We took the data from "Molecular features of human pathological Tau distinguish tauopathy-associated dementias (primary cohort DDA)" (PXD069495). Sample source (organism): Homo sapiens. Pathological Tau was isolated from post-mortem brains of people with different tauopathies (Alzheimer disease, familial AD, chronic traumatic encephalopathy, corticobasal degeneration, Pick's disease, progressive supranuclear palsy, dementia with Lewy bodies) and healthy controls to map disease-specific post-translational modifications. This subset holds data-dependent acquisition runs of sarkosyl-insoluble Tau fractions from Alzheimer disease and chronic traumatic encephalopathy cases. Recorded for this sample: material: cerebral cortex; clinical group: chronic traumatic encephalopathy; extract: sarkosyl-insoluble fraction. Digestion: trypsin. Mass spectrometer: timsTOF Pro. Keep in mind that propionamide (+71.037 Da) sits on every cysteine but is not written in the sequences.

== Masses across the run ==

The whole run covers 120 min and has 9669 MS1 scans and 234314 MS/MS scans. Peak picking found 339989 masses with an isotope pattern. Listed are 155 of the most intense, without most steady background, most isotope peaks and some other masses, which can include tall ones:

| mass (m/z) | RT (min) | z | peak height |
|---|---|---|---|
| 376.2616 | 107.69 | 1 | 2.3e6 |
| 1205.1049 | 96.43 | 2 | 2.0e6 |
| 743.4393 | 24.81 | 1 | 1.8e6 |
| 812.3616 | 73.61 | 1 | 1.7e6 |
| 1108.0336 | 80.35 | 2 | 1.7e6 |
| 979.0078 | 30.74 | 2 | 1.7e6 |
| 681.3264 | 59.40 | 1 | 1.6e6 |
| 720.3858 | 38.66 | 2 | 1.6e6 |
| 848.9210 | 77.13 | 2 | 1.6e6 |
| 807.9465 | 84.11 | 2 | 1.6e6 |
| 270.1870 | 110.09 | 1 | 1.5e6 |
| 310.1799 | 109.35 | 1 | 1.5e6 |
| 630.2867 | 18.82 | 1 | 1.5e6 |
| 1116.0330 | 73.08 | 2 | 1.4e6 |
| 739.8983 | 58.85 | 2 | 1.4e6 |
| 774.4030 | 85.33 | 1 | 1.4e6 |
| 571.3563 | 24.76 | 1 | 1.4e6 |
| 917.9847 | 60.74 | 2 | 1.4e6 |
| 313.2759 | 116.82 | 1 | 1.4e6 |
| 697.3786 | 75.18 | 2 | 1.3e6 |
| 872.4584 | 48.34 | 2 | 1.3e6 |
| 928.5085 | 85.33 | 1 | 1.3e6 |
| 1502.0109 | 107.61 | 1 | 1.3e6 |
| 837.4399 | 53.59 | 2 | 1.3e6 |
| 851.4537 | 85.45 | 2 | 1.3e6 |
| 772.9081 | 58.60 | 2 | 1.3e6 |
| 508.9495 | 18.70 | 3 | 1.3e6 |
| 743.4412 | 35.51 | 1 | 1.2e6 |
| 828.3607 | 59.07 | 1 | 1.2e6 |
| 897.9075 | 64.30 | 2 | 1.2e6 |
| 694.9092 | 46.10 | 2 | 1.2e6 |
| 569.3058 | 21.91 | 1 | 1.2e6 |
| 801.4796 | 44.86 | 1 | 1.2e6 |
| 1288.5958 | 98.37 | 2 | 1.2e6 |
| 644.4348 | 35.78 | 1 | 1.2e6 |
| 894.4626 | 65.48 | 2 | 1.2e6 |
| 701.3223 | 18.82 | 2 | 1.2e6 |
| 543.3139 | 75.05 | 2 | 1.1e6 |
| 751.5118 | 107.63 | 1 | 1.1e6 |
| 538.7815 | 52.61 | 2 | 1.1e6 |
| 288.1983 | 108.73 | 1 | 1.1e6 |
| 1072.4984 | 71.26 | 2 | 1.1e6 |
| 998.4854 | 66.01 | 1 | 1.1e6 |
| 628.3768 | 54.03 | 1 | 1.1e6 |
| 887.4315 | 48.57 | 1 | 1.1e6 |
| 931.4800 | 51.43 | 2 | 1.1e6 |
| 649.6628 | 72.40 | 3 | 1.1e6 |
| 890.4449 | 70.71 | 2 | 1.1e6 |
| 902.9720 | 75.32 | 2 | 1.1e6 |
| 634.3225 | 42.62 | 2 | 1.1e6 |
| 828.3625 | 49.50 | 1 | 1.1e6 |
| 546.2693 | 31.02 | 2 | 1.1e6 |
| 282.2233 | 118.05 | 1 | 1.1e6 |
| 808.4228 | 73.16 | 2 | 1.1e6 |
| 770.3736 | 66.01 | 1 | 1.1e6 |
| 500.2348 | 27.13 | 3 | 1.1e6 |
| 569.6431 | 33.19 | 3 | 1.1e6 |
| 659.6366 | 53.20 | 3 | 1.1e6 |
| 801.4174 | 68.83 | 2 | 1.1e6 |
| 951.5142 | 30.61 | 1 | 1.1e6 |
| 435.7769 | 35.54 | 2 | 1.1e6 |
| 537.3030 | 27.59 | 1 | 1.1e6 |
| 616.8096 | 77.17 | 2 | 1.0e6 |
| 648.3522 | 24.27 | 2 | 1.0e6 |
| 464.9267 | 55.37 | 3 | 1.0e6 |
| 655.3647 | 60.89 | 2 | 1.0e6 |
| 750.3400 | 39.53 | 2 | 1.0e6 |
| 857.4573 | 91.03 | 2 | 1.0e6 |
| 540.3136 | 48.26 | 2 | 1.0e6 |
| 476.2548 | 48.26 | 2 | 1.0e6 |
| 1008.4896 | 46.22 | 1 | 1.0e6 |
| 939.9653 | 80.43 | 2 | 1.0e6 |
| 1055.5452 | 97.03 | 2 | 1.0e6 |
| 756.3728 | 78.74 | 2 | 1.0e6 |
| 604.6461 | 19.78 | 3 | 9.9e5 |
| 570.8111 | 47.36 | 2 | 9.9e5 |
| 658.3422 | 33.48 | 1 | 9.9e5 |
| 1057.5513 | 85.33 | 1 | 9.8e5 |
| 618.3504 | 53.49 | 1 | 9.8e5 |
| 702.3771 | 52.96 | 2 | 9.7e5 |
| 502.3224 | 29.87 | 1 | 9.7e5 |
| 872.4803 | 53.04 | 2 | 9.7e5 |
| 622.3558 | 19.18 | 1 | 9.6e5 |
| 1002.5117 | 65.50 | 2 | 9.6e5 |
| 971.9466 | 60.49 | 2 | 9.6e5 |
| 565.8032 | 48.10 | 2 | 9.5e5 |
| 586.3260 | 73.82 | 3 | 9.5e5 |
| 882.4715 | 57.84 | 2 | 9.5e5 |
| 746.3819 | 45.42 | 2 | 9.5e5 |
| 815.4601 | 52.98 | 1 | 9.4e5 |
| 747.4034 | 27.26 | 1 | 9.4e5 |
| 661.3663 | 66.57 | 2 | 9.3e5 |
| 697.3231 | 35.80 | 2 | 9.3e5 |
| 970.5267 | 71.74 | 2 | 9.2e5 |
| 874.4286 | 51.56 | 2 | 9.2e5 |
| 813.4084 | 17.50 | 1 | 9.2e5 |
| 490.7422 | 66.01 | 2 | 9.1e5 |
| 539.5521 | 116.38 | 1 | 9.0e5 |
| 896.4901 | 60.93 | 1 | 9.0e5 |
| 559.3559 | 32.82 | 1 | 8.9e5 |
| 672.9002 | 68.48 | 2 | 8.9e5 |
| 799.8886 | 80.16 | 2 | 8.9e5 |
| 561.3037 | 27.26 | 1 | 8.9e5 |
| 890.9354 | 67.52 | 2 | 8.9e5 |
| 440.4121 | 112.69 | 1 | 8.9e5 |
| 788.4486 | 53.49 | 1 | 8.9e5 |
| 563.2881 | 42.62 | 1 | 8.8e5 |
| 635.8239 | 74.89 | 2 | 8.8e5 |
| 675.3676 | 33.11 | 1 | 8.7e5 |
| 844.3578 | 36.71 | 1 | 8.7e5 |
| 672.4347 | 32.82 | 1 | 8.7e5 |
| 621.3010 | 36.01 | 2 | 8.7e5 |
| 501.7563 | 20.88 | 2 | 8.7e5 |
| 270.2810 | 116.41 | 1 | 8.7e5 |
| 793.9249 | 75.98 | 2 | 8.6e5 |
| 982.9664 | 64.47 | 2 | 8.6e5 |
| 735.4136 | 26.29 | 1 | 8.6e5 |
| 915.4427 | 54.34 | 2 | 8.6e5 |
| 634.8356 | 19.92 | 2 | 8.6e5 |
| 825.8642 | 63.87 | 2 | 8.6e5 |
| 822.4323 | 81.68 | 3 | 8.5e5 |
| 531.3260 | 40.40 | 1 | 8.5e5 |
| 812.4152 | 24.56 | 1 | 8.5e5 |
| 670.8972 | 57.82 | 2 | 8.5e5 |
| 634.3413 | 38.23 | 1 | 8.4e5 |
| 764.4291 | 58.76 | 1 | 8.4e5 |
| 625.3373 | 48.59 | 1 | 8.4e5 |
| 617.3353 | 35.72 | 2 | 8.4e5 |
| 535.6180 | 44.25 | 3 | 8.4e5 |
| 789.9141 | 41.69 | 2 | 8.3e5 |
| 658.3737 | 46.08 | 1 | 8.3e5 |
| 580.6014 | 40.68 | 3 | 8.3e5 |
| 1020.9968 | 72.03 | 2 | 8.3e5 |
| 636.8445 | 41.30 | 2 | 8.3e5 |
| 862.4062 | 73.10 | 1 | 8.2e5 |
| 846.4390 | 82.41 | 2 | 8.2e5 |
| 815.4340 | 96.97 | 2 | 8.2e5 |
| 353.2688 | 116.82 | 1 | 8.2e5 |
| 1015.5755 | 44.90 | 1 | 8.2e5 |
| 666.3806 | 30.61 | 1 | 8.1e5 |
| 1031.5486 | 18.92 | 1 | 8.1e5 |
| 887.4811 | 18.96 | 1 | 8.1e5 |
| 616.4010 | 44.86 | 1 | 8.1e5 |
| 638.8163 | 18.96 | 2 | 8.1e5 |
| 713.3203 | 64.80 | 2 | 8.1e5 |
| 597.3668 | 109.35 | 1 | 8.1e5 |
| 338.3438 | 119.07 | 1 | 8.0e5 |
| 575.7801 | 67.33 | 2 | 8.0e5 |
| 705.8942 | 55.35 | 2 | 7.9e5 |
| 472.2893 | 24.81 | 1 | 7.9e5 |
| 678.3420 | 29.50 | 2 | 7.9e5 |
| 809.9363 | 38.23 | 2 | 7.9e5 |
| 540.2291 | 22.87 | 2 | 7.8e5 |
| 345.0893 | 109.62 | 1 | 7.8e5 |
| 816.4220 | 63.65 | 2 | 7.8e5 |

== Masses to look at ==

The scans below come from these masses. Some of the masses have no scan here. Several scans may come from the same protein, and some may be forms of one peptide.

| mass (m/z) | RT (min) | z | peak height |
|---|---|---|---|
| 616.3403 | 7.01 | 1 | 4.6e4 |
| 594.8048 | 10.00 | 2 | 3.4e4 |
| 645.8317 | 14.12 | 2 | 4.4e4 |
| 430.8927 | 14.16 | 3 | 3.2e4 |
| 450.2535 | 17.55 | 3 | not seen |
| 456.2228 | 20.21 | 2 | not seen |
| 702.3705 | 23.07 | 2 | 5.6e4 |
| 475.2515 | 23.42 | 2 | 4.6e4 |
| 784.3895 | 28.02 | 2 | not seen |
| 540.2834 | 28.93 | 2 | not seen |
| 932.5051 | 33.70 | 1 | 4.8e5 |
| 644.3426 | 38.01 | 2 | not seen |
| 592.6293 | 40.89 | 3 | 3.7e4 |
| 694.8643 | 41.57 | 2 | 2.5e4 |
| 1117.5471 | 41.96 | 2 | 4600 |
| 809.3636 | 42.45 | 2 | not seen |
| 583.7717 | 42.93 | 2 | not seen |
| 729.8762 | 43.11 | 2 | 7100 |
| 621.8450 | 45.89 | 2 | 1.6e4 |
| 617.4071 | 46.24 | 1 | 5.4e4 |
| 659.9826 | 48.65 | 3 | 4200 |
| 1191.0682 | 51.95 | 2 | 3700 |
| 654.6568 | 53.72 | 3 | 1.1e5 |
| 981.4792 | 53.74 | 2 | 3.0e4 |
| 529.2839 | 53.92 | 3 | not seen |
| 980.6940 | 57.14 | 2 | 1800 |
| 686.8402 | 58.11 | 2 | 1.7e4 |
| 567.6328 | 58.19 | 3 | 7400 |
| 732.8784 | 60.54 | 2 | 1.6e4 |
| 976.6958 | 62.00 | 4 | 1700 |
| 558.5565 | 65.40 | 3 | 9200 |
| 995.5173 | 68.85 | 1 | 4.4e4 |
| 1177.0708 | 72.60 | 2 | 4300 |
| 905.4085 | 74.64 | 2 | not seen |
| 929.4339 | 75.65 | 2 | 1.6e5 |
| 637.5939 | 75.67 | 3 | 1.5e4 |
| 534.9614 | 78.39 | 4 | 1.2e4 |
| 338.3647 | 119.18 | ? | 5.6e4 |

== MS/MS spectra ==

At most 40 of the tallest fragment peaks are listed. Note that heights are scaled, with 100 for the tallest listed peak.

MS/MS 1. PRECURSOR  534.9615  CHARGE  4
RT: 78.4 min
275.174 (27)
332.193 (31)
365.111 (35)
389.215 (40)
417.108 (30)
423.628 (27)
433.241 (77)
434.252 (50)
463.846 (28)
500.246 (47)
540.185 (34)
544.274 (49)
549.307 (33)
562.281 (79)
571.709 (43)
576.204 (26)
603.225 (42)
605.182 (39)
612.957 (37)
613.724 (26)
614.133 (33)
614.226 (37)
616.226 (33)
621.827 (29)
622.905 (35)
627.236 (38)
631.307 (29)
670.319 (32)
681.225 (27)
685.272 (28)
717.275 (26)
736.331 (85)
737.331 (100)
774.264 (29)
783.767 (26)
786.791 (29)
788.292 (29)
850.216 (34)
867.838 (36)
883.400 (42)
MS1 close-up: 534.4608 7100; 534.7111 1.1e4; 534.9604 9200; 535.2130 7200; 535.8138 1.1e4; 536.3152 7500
Matched peaks: nothing assigned
ID: no peptide assigned

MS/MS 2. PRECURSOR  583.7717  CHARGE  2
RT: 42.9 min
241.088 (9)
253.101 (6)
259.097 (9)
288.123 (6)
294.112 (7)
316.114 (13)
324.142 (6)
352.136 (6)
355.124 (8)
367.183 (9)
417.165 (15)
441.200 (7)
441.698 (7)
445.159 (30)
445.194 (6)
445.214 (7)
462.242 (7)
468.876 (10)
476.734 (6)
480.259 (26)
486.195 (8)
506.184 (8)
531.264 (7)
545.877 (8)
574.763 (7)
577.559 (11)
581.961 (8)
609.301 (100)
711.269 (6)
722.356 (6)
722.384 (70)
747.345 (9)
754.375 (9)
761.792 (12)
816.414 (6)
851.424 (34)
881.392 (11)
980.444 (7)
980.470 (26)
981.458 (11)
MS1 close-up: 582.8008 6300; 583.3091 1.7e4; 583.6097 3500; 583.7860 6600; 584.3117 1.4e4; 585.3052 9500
Matched peaks: nothing assigned
ID: no reliable match

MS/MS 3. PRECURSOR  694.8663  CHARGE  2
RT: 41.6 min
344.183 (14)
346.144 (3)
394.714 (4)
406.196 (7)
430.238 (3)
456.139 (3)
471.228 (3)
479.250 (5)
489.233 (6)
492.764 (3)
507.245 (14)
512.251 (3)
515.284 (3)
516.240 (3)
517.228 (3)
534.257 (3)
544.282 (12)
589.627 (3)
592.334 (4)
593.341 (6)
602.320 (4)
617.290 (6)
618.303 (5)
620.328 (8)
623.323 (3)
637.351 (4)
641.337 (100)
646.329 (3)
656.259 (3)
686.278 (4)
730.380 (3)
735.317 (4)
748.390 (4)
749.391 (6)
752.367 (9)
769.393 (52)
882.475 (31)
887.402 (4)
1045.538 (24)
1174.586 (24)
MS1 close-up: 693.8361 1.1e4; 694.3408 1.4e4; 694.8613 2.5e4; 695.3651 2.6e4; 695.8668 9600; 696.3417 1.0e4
Matched peaks:
430.238,y4
544.282,y5
641.337,y6
769.393,y7
882.475,y8
1045.538,y9
1174.586,y10
344.183,b3
507.245,b4
620.328,b5
748.390,b6
623.323,y6-H2O
752.367,y7-NH3
489.233,b4-H2O
602.320,b5-H2O
730.380,b6-H2O
479.250,a4
592.334,a5
406.196,internal IEY
534.257,internal EYLQ
ID: TIEYLQPNPASR
Assignment confidence: almost certain

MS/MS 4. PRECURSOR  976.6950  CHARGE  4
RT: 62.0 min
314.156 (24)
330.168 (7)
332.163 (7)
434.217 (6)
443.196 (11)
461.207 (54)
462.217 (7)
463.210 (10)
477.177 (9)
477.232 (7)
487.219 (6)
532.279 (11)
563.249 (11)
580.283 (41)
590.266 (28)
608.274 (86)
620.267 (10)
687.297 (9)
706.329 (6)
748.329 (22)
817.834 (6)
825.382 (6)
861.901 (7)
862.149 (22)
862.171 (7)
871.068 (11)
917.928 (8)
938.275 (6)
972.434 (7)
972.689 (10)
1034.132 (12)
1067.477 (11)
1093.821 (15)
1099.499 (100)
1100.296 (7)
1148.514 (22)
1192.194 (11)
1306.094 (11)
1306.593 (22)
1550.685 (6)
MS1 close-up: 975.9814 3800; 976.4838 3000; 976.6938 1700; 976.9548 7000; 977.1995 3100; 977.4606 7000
Matched peaks:
620.267,y4
748.329,y5
1099.499,y31+++
1148.514,y32+++
332.163,b3
461.207,b4
608.274,b5
314.156,b3-H2O
443.196,b4-H2O
590.266,b5-H2O
580.283,a5
972.434,precursor-NH3++++
330.168,internal SLE
477.232,internal SLEF
972.689,precursor-NH3++++ isotope
ID: MSLEFPTGDSTQPN[Deamidated]GGLSHTGTPKPSGVQMDQPCCR
Assignment confidence: less likely
Close rivals: MSLEFPTGDSTQPNGGLSHTGTPKPSGVQMDQPCCR selected as M+1 - less likely
The extra dalton could be deamidation or an isotope peak.

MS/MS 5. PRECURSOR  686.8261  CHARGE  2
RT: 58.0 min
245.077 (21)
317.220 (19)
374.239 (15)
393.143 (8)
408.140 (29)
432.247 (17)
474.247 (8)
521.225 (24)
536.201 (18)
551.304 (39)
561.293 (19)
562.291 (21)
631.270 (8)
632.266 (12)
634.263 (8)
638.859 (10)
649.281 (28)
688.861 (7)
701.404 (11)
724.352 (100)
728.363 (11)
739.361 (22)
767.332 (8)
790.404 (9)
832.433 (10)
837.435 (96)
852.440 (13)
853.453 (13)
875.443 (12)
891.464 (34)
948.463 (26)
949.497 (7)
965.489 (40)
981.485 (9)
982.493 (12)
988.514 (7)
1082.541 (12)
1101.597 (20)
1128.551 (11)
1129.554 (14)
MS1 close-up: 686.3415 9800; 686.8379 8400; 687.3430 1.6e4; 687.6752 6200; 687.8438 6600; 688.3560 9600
Matched peaks:
317.220,y3
432.247,y4
561.293,y5
724.352,y6
837.435,y7
965.489,y8
1128.551,y9
245.077,b2
408.140,b3
536.201,b4
649.281,b5
948.463,y8-NH3
474.247,y8-H2O++
631.270,b5-H2O
632.266,b5-NH3
521.225,internal LYED
1129.554,y9 isotope
ID: DEYQLYEDIGK
Assignment confidence: almost certain

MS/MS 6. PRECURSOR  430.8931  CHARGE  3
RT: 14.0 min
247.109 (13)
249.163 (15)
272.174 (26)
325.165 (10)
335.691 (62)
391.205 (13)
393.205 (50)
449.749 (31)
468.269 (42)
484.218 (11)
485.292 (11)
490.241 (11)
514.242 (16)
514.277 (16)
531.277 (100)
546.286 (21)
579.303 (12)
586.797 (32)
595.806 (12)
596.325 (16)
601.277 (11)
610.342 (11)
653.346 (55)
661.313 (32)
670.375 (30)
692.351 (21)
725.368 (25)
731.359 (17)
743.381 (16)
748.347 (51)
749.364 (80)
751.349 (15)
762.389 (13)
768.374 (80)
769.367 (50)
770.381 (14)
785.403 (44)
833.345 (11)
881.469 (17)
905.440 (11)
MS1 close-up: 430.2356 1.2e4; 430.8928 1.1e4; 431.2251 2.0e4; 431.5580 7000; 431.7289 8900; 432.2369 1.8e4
Matched peaks:
272.174,y2
485.292,y4
670.375,y6
335.691,y6++
785.403,y7
393.205,y7++
449.749,y8++
531.277,y9++
468.269,y4-NH3
596.325,y5-NH3
653.346,y6-NH3
768.374,y7-NH3
881.469,y8-NH3
586.797,y10-NH3++
ID: TQYIDGQGRPR
Assignment confidence: almost certain

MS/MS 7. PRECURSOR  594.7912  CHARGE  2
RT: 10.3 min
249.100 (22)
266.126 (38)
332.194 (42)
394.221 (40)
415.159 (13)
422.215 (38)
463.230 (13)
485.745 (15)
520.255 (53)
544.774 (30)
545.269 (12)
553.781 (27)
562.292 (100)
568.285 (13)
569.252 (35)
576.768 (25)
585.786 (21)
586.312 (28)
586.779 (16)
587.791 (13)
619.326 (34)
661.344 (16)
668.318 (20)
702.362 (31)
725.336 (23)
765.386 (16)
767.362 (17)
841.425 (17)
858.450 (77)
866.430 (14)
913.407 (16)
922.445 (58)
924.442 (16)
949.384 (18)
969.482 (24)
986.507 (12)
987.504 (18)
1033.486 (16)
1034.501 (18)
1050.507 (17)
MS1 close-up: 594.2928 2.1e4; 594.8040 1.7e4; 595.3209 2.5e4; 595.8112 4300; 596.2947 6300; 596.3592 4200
Matched peaks: nothing assigned
ID: no confident match

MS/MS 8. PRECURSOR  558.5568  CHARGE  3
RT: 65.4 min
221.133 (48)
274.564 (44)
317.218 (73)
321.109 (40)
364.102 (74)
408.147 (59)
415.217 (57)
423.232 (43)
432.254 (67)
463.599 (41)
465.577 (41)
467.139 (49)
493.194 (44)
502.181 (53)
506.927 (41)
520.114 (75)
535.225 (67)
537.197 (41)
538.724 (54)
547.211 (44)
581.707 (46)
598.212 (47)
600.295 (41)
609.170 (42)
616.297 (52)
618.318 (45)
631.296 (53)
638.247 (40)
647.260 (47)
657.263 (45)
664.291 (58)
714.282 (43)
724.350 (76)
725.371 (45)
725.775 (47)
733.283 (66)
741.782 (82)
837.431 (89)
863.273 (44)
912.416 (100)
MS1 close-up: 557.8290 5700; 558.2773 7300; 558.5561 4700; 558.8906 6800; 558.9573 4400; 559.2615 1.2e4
Matched peaks:
317.218,y3
724.350,y6
837.431,y7
415.217,y4-NH3
ID: FTDEYQLYEDIGK with an iron(III) ion in place of three protons (+52.911 Da) (unlocalised)
Assignment confidence: about even

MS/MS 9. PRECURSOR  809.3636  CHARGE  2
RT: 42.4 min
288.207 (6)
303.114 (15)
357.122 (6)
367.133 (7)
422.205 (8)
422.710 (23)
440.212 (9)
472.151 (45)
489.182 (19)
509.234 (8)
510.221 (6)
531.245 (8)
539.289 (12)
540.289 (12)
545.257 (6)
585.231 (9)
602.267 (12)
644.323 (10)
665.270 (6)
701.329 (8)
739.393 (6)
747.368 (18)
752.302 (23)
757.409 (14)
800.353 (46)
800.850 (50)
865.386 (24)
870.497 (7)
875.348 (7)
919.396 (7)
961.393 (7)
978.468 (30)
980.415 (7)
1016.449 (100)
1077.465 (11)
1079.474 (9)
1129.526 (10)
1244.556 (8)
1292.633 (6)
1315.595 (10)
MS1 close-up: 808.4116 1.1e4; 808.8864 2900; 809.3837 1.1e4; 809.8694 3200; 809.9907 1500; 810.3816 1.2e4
Matched peaks:
288.207,y2
919.396,y7
1016.449,y8
1129.526,y9
1244.556,y10
1315.595,y11
303.114,b2
489.182,b4
602.267,b5
357.122,b3-NH3
472.151,b4-NH3
585.231,b5-NH3
800.353,precursor-H2O++
800.850,precursor-NH3++
ID: QCADLPEEDEELR
Assignment confidence: almost certain

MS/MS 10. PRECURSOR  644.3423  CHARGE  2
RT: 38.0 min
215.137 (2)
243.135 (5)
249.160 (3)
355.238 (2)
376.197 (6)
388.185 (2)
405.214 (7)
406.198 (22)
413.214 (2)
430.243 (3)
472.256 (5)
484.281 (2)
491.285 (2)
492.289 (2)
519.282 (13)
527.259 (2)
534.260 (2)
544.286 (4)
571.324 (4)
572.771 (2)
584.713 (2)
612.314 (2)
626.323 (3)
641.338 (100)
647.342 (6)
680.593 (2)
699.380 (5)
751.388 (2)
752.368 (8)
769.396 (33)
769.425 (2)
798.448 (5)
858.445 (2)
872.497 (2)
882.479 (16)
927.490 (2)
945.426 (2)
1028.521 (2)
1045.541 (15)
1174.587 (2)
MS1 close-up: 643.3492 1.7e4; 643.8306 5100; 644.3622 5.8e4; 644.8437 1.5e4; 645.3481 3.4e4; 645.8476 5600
Compared with scan 3, this peptide measures about 101.05 Da lighter. Recurring here: scan 3's y4, y5, y6, y7, y8, y9 and y10. Shifted by that mass: that scan's b3 to 243.135 (b2 here), b4 to 406.198 (b3 here), b5 to 519.282 (b4 here), b6 to 647.342 (b5 here).
Matched peaks:
430.243,y4
544.286,y5
641.338,y6
769.396,y7
882.479,y8
1045.541,y9
1174.587,y10
243.135,b2
406.198,b3
519.282,b4
647.342,b5
858.445,b7
413.214,y4-NH3
527.259,y5-NH3
751.388,y7-H2O
752.368,y7-NH3
376.197,y7-H2O++
1028.521,y9-NH3
388.185,b3-H2O
215.137,a2
491.285,a4
405.214,internal YLQ
534.260,internal EYLQ
ID: IEYLQPNPASR
Assignment confidence: almost certain

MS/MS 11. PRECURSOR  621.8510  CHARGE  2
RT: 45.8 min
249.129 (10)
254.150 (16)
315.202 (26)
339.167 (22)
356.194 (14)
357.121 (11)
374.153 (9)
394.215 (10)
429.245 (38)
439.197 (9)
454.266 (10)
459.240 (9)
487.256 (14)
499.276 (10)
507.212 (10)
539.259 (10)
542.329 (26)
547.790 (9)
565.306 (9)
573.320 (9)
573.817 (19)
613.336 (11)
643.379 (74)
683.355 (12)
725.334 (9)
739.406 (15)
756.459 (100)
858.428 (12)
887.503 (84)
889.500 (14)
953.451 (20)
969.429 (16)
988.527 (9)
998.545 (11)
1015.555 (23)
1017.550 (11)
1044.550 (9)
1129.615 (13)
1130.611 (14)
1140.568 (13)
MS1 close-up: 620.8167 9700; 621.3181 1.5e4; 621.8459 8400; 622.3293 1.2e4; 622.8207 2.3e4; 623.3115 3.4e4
Matched peaks:
315.202,y3
429.245,y4
542.329,y5
643.379,y6
756.459,y7
887.503,y8
1015.555,y9
1129.615,y10
565.306,y10++
356.194,b3
998.545,y9-NH3
499.276,y9-H2O++
339.167,b3-NH3
683.355,b6-H2O
613.336,precursor-NH3++
1130.611,y10 isotope
ID: INQMLTINPAK
Assignment confidence: almost certain

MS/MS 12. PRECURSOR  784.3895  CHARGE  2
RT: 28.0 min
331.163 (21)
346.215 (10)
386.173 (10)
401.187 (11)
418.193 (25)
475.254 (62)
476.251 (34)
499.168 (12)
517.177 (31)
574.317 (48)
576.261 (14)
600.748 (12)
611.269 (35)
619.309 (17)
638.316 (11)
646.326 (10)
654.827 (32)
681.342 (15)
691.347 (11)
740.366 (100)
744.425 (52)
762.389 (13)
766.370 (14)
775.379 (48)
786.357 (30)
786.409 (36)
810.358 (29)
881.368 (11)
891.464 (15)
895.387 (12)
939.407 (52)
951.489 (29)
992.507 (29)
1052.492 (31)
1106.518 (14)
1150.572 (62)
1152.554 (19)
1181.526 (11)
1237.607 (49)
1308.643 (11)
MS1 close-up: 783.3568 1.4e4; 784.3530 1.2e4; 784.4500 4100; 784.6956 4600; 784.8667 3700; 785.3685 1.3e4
Matched peaks:
346.215,y3
475.254,y4
574.317,y5
744.425,y7
891.464,y8
992.507,y9
1150.572,y11
1237.607,y12
619.309,y12++
1308.643,y13
654.827,y13++
331.163,b4
418.193,b5
576.261,b7
881.368,b10
681.342,y14-H2O++
775.379,precursor-H2O++
ID: STAASGTTM[Oxidation]GLVEQAK
Assignment confidence: almost certain

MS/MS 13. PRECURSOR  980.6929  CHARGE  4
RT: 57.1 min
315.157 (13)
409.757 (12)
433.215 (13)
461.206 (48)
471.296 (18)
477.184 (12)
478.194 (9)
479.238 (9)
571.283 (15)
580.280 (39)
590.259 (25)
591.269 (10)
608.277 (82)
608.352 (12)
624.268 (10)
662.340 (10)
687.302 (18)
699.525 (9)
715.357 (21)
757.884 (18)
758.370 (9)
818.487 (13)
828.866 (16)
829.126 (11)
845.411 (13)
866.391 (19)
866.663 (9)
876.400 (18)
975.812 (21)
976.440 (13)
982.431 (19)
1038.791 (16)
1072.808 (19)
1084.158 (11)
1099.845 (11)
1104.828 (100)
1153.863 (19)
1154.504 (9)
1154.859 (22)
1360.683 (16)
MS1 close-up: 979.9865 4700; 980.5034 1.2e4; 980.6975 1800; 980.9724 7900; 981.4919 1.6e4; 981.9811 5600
Matched peaks: nothing assigned
ID: unidentified

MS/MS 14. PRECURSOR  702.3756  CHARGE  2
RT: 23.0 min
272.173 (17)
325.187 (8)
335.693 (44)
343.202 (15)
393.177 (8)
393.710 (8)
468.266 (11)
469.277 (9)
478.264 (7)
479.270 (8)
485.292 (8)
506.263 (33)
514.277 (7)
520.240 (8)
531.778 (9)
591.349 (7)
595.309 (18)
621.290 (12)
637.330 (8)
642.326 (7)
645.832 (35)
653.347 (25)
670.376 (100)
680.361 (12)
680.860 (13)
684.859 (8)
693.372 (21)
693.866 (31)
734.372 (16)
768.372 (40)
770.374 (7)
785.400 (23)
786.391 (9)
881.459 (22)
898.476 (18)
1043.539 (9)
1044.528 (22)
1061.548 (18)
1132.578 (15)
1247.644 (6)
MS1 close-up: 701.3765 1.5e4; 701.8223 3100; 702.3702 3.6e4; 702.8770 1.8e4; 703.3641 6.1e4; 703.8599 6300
Relative to scan 6, this peptide measures about 113.08 Da heavier. Shared peaks include scan 6's y2, y4, y6, y6++ and y7.
Matched peaks:
272.173,y2
485.292,y4
670.376,y6
335.693,y6++
785.400,y7
898.476,y8
1061.548,y9
595.309,y10++
645.832,y11++
343.202,b3
506.263,b4
734.372,b6
1132.578,b10
468.266,y4-NH3
653.347,y6-NH3
768.372,y7-NH3
881.459,y8-NH3
1043.539,y9-H2O
1044.528,y9-NH3
637.330,y11-NH3++
325.187,b3-H2O
478.264,a4
693.372,precursor-H2O++
693.866,precursor-NH3++
393.177,internal TQY
520.240,internal QYID
ID: LTQYIDGQGRPR
Assignment confidence: almost certain

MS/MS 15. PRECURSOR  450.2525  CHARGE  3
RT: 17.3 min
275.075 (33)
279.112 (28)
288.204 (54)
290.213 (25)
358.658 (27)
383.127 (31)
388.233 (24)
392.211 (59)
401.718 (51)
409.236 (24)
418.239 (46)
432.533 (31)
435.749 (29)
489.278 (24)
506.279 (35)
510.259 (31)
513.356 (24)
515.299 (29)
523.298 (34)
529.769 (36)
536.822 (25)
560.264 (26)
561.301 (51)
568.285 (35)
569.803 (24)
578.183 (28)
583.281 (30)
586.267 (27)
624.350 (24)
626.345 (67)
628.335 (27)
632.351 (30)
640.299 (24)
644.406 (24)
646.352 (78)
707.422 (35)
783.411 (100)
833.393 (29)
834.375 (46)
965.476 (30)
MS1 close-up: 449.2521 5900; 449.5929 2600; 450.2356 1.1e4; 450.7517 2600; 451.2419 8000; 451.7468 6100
Matched peaks:
288.204,y2
646.352,y5
783.411,y6
392.211,y6++
569.803,y9++
626.345,y10++
ID: PLQNLHDKDLR
Assignment confidence: almost certain

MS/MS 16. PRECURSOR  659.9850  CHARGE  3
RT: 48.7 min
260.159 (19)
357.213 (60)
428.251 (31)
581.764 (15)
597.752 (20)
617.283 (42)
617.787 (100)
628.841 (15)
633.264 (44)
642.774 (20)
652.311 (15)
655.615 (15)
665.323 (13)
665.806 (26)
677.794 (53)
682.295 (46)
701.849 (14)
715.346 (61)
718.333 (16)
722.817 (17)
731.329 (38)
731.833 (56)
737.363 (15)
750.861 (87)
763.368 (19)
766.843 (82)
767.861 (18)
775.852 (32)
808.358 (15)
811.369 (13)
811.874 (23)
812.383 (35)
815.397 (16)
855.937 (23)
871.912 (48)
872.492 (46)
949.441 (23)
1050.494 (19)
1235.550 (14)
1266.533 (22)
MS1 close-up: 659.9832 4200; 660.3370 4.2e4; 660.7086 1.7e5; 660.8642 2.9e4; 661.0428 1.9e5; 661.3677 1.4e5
Matched peaks: nothing assigned
ID: no reliable match

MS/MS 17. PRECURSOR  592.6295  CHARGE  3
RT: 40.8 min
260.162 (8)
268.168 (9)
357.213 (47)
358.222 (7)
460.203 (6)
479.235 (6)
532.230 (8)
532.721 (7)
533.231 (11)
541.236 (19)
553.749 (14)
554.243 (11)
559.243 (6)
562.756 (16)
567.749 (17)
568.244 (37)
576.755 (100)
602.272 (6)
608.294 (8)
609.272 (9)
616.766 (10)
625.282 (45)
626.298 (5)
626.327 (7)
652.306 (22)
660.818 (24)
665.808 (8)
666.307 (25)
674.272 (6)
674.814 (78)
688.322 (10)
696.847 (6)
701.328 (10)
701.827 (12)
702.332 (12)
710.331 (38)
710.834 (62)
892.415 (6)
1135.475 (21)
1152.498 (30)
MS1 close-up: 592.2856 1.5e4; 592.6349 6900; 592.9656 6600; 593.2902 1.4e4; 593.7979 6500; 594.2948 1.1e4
Matched peaks:
260.162,y2
357.213,y3
479.235,b4
626.298,b5
541.236,b9++
1152.498,b10
576.755,b10++
625.282,b11++
674.814,b12++
710.331,b13++
608.294,b5-H2O
609.272,b5-NH3
460.203,b7-H2O++
532.230,b9-H2O++
532.721,b9-NH3++
1135.475,b10-NH3
567.749,b10-H2O++
568.244,b10-NH3++
616.766,b11-NH3++
665.808,b12-H2O++
666.307,b12-NH3++
701.328,b13-H2O++
701.827,b13-NH3++
268.168,internal APV
702.332,b13-NH3++ isotope
710.834,b13++ isotope
ID: QNVHFHCSGAPVAPLQ
Assignment confidence: almost certain

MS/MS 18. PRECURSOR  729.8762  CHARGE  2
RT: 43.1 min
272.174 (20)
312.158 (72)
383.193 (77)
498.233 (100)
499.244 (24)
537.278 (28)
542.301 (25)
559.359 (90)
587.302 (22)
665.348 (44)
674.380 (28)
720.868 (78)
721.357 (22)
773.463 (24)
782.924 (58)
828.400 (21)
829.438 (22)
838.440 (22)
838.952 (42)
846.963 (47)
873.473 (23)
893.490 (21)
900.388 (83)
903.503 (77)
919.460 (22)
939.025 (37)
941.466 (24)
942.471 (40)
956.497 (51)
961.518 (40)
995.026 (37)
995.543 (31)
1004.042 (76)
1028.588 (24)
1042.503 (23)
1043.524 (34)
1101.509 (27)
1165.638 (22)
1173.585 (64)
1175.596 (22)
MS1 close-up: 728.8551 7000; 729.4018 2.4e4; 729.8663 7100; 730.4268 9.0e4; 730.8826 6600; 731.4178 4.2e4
Matched peaks:
559.359,y5
674.380,y6
961.518,y8
1173.585,y10
587.302,y10++
665.348,y11++
498.233,b4
900.388,b7
720.868,precursor-H2O++
721.357,precursor-NH3++
ID: ERPDCLDTVLAR
Assignment confidence: highly likely

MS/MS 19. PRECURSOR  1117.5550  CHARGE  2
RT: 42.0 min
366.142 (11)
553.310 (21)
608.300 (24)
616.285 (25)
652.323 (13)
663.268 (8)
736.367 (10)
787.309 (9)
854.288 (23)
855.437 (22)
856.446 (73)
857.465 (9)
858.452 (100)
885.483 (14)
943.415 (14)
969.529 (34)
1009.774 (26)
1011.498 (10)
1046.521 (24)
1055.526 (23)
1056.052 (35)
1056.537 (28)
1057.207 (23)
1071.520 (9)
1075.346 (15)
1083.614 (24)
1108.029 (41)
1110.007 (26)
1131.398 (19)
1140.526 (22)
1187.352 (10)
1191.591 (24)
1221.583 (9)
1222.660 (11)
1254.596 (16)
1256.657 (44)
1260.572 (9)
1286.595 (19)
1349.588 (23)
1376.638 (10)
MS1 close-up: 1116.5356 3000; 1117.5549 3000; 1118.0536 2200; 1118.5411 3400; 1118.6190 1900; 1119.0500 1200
Matched peaks: nothing assigned
ID: none found

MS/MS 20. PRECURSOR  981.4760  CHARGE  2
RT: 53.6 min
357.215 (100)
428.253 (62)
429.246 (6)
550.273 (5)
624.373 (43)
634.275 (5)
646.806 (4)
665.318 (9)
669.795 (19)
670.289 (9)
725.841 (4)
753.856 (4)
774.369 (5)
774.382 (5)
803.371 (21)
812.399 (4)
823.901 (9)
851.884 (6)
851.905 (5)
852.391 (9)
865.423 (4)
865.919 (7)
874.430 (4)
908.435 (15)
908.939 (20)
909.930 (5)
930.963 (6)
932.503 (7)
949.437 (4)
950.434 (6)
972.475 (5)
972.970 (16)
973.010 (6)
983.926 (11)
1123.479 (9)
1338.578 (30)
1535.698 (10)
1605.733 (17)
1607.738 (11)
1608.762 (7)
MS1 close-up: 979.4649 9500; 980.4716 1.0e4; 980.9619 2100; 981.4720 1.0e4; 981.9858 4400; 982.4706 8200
Relative to scan 17, this peptide measures about 186.07 Da heavier. Recurring here: that scan's y3. Moved by the same mass, divided by the ion's charge: that scan's b4 to 665.318 (b5 here), b9++ to 634.275 (b10++ here), b10 to 1338.578 (b11 here), b10++ to 669.795 (b11++ here), b13++ to 803.371 (b14++ here).
Matched peaks:
357.215,y3
428.253,y4
624.373,y6
665.318,b5
812.399,b6
949.437,b7
1123.479,b8
634.275,b10++
1338.578,b11
669.795,b11++
1605.733,b14
803.371,b14++
851.905,b15++
908.435,b16++
972.475,precursor-H2O++
972.970,precursor-NH3++
908.939,b16++ isotope
ID: WQNVHFHCSGAPVAPLQ
Assignment confidence: almost certain

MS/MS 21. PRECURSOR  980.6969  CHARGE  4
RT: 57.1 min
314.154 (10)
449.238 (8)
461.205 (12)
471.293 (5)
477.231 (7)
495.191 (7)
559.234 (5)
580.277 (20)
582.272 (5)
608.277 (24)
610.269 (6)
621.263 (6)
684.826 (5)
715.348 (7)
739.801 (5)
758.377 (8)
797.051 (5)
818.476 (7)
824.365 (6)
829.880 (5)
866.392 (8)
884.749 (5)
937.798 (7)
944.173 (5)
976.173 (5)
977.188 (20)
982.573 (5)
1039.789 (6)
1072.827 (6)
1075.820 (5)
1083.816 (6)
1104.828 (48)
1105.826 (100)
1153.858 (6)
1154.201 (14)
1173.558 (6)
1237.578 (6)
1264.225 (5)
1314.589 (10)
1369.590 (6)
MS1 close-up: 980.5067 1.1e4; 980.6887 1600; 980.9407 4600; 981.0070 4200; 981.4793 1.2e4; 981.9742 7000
Matched peaks: nothing assigned
ID: no reliable match

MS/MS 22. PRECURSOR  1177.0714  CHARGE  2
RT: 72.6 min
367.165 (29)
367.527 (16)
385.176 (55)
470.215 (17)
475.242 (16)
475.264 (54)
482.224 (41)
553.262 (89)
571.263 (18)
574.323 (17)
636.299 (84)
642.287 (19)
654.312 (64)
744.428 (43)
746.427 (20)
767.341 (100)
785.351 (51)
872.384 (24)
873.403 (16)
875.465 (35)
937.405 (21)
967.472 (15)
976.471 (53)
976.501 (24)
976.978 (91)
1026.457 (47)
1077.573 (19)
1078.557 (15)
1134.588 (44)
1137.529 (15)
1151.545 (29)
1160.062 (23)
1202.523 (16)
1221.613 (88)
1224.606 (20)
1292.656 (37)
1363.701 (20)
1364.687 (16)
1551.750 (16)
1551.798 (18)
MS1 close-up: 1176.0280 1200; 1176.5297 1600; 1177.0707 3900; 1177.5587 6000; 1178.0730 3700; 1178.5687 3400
Relative to scan 12, the neutral mass is about 785.36 Da heavier. Shared peaks include scan 12's y4, y5 and y7.
Matched peaks:
475.242,y4
574.323,y5
744.428,y7
875.465,y8
976.501,y9
1077.573,y10
1134.588,y11
1221.613,y12
1292.656,y13
1363.701,y14
1551.750,y16
976.471,y20++
967.472,y20-H2O++
385.176,b4-NH3
482.224,b5-NH3
553.262,b6-NH3
654.312,b7-NH3
785.351,b8-NH3
872.384,b9-NH3
1202.523,b13-NH3
976.978,y20++ isotope
ID: QTTAPATMSTAASGTTMGLVEQAK
Assignment confidence: almost certain

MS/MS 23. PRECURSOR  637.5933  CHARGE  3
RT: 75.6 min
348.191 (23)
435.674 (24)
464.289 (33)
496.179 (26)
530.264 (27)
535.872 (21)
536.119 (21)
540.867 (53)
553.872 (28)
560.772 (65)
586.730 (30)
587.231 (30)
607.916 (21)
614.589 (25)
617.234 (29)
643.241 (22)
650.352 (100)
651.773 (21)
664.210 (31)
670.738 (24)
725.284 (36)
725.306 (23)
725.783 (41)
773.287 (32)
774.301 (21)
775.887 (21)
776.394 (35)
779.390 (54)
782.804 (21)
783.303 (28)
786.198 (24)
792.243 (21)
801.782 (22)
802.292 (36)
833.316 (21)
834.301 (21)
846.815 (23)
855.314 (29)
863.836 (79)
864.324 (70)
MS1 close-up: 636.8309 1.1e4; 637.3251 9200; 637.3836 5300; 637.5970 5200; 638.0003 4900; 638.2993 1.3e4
Matched peaks:
464.289,y4
650.352,y6
779.390,y7
586.730,y10++
863.836,y14++
348.191,b3
773.287,y13-H2O++
855.314,y14-NH3++
587.231,y10++ isotope
ID: ALYDFEPENEGELGFK with an iron(III) ion in place of three protons (+52.911 Da) (unlocalised)
Assignment confidence: about even

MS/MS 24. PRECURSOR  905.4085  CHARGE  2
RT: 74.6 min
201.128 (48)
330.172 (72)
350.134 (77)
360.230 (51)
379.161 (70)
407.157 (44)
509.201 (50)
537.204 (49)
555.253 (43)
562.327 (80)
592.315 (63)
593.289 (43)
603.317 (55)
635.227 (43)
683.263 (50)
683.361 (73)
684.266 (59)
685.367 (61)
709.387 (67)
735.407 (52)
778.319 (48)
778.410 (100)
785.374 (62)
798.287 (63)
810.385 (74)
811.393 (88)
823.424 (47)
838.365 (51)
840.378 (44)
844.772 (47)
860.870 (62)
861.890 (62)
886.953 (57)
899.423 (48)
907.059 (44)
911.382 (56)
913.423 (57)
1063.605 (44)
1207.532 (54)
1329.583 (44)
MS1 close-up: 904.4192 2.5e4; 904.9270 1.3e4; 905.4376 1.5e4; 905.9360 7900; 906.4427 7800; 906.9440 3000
Matched peaks: nothing assigned
ID: unknown

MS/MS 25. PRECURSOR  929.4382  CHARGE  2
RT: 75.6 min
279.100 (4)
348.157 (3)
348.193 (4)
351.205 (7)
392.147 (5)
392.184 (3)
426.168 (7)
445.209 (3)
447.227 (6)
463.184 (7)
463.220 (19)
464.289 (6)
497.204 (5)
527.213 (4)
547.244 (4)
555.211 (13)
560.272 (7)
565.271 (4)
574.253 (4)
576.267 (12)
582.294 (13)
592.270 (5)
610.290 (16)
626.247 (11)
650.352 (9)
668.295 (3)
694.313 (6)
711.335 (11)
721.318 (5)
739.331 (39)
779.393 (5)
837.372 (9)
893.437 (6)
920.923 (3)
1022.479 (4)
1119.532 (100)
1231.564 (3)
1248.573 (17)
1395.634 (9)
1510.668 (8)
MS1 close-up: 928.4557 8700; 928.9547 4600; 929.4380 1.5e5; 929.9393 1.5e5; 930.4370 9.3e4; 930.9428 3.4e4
Matched peaks:
351.205,y3
464.289,y4
650.352,y6
779.393,y7
893.437,y8
447.227,y8++
1022.479,y9
1119.532,y10
560.272,y10++
1248.573,y11
1395.634,y12
1510.668,y13
837.372,y14++
348.193,b3
463.220,b4
610.290,b5
739.331,b6
1231.564,y11-NH3
445.209,b4-H2O
721.318,b6-H2O
582.294,a5
711.335,a6
920.923,precursor-NH3++
279.100,internal YD
392.147,internal DFE
392.184,internal LYD
426.168,internal YDF
527.213,internal PENEG
555.211,internal YDFE
ID: ALYDFEPENEGELGFK
Assignment confidence: almost certain

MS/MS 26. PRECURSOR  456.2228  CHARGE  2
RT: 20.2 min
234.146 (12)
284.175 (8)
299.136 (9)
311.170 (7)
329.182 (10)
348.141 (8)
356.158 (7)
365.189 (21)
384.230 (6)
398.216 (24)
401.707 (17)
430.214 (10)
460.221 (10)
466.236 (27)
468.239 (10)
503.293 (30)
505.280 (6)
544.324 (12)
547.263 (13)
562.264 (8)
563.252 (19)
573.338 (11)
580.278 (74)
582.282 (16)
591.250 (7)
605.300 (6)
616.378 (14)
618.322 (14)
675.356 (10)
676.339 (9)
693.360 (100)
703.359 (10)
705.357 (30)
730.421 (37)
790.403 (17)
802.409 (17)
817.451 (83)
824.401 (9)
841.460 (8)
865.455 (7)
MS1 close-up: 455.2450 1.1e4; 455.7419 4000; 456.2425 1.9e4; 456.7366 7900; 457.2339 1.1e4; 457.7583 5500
Matched peaks:
234.146,y2
365.189,y3
466.236,y4
580.278,y5
693.360,y6
824.401,y7
547.263,b5
562.264,y5-H2O
563.252,y5-NH3
675.356,y6-H2O
676.339,y6-NH3
329.182,internal INT
ID: SMINTMSK
Assignment confidence: almost certain

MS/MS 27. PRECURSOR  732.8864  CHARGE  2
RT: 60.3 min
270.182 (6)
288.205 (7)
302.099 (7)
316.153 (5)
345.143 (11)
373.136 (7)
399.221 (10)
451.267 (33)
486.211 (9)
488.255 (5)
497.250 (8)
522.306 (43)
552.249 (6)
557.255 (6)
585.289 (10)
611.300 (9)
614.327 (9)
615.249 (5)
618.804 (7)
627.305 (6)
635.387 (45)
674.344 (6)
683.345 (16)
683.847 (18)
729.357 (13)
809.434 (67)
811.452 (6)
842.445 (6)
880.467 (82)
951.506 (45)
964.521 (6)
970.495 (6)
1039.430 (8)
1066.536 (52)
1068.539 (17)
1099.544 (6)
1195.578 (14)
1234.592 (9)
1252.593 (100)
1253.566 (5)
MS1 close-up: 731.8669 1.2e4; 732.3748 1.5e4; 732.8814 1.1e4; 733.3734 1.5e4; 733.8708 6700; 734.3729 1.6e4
Matched peaks:
288.205,y2
451.267,y3
522.306,y4
635.387,y5
809.434,y6
880.467,y7
951.506,y8
1066.536,y9
1195.578,y10
1252.593,y11
683.345,y12++
270.182,b3
399.221,b4
585.289,b6
1234.592,y11-H2O
674.344,y12-H2O++
302.099,internal GED
373.136,internal GEDA
683.847,y12++ isotope
ID: VIGEDAACIAYIR
Assignment confidence: almost certain

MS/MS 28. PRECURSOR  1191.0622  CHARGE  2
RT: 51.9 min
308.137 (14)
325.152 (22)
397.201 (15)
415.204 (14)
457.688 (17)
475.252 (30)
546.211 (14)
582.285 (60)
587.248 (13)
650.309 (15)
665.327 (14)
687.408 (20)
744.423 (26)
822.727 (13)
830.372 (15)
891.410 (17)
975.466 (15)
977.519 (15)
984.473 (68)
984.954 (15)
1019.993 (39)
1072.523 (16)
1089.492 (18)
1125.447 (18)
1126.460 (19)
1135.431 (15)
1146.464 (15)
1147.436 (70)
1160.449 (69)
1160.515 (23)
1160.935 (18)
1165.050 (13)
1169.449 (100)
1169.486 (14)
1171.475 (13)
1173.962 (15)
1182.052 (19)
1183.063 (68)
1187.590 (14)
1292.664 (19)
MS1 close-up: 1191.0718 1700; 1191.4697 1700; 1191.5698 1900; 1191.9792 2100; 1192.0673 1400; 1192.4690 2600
Matched peaks:
475.252,y4
687.408,y6
744.423,y7
1292.664,y13
830.372,b8
1089.492,b11
1160.515,b12
1182.052,precursor-H2O++
ID: [Formyl]-QTTAPATMSTAASGTTMGLVEQAK
Assignment confidence: less likely

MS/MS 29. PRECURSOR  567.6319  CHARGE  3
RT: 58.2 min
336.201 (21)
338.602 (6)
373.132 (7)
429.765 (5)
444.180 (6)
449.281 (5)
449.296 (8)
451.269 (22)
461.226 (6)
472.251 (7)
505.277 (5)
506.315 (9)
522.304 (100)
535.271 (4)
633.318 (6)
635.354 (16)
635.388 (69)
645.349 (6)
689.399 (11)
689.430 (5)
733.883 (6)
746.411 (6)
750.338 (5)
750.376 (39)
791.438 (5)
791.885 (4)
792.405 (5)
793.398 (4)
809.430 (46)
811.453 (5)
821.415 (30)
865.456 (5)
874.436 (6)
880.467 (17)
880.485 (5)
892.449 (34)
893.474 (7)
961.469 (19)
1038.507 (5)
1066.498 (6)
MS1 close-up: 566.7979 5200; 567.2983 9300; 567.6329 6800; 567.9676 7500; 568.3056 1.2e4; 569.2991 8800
Compared with scan 27, the neutral mass is about 236.12 Da heavier. Shared peaks include scan 27's y3, y4, y5, y6 and y7. Shifted by that mass: that scan's b6 to 821.415 (b8 here).
Matched peaks:
451.269,y3
522.304,y4
635.388,y5
809.430,y6
880.467,y7
336.201,b3
449.281,b4
506.315,b5
635.354,b6
750.376,b7
821.415,b8
892.449,b9
1066.498,b10
505.277,y4-NH3
792.405,y6-NH3
874.436,b9-H2O
1038.507,a10
373.132,internal GEDA
ID: VHVIGEDAACIAYIR
Assignment confidence: almost certain

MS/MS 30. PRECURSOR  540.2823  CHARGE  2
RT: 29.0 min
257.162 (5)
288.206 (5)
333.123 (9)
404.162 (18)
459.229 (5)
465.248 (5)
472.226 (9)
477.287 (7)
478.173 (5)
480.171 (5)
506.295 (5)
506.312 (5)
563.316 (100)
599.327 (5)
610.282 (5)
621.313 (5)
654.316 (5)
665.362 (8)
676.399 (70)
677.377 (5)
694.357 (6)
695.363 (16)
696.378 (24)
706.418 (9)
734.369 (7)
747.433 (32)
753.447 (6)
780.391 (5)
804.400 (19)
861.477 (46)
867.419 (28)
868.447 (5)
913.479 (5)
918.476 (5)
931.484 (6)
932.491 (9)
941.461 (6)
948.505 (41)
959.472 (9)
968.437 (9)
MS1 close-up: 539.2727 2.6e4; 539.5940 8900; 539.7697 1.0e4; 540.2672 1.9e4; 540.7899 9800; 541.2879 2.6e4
Matched peaks:
563.316,y5
676.399,y6
747.433,y7
861.477,y8
948.505,y9
333.123,b3
404.162,b4
804.400,b8
931.484,y9-NH3
ID: MSNALSTVTR
Assignment confidence: almost certain

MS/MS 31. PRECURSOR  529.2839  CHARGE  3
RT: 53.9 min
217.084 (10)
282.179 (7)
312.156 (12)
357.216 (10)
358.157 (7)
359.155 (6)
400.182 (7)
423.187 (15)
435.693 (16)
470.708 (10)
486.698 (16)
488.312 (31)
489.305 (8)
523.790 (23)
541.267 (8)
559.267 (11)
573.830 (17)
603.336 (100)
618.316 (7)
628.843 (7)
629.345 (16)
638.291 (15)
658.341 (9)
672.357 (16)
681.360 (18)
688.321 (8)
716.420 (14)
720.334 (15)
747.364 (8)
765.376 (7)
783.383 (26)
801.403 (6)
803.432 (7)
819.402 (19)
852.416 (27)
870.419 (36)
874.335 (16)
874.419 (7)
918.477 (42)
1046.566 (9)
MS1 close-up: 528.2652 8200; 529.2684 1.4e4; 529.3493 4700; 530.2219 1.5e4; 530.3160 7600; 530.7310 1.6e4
Matched peaks:
488.312,y4
603.336,y5
716.420,y6
918.477,y8
1046.566,y9
523.790,y9++
628.843,y11++
672.357,y12++
783.383,b7
870.419,b8
357.216,y3-H2O
312.156,b3-H2O
423.187,b4-H2O
765.376,b7-H2O
852.416,b8-H2O
ID: ELSE[Dehydrated]VKDSLDIEVK
Assignment confidence: more likely than not
Close rivals: ELS[Dehydrated]EVKDSLDIEVK - less likely
These differ only in where the modification sits.

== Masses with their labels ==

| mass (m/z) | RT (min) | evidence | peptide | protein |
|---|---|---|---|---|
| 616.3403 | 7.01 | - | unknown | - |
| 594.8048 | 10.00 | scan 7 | unknown | - |
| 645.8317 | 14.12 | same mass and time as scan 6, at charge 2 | TQYIDGQGRPR | CAMK2B (or a close relative) |
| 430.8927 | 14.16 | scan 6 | TQYIDGQGRPR | CAMK2B (or a close relative) |
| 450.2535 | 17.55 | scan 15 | PLQNLHDKDLR | SH3GL2 |
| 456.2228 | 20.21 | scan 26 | SMINTMSK | SH3GL2 |
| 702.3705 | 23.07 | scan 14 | LTQYIDGQGRPR | CAMK2B (or a close relative) |
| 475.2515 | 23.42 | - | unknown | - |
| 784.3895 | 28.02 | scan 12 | STAASGTTM[Oxidation]GLVEQAK | CAMK2B |
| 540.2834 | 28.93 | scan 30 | MSNALSTVTR | MTCH1 |
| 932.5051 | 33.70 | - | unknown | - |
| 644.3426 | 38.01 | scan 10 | IEYLQPNPASR | SH3GL2 (or a close relative) |
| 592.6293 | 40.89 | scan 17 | QNVHFHCSGAPVAPLQ | CAMK2B |
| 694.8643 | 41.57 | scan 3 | TIEYLQPNPASR | SH3GL2 (or a close relative) |
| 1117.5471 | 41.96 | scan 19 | unknown | - |
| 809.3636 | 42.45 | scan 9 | QCADLPEEDEELR | VPS18 |
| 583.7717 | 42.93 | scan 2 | unknown | - |
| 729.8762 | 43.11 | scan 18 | ERPDCLDTVLAR | VPS18 |
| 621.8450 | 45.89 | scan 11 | INQMLTINPAK | CAMK2B (or a close relative) |
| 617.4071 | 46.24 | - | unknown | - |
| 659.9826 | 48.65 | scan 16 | unknown | - |
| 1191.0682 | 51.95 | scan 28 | [Formyl]-QTTAPATMSTAASGTTMGLVEQAK (only a guess) | CAMK2B, if the peptide is right |
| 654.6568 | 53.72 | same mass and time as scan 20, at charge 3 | WQNVHFHCSGAPVAPLQ | CAMK2B |
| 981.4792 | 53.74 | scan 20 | WQNVHFHCSGAPVAPLQ | CAMK2B |
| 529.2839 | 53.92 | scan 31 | ELSE[Dehydrated]VKDSLDIEVK (site uncertain) | SH3GL2 |
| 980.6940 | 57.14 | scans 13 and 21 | unknown | - |
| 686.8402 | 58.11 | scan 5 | DEYQLYEDIGK | CAMK2B |
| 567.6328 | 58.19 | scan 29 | VHVIGEDAACIAYIR | CAMK2B (or a close relative) |
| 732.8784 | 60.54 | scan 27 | VIGEDAACIAYIR | CAMK2B (or a close relative) |
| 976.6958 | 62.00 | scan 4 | MSLEFPTGDSTQPN[Deamidated]GGLSHTGTPKPSGVQMDQPCCR (only a guess) | SH3GL2, if the peptide is right |
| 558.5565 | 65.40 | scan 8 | FTDEYQLYEDIGK, carrying an iron(III) ion in place of three protons (+52.911 Da) at an undetermined site (only a guess) | CAMK2B, if the peptide is right |
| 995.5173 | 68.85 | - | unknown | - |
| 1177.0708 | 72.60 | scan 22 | QTTAPATMSTAASGTTMGLVEQAK | CAMK2B |
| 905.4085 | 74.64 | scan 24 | unknown | - |
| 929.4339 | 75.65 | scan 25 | ALYDFEPENEGELGFK | SH3GL2 |
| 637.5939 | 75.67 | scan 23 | ALYDFEPENEGELGFK plus an iron(III) ion in place of three protons (+52.911 Da), site not determined (only a guess) | SH3GL2, if the peptide is right |
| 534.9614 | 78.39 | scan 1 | unknown | - |
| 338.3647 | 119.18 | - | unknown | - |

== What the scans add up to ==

- Scans 3, 10, 15, 25, 26 and 31: 6 peptides of Endophilin-A1 (SH3GL2, Q99962). These scans cover residues 54-65, 69-76, 123-136, 142-152 and 297-312 of its 352 residues. 2 of the peptides could also come from a close relative. Scans 4 and 23 may belong here too.
- Scans 5, 6, 11, 12, 14, 17, 20, 22, 27 and 29: 10 peptides of Calcium/calmodulin-dependent protein kinase type II subunit beta (CAMK2B, Q13554). These scans cover residues 12-22, 249-259, 319-342, 607-633 and 650-666 of its 666 residues. 5 of the peptides could also come from a close relative. Scans 8 and 28 may belong here too.
- Scans 9 and 18: 2 peptides of Vacuolar protein sorting-associated protein 18 homolog (VPS18, Q9P253). These scans cover residues 417-428 and 740-752 of its 973 residues.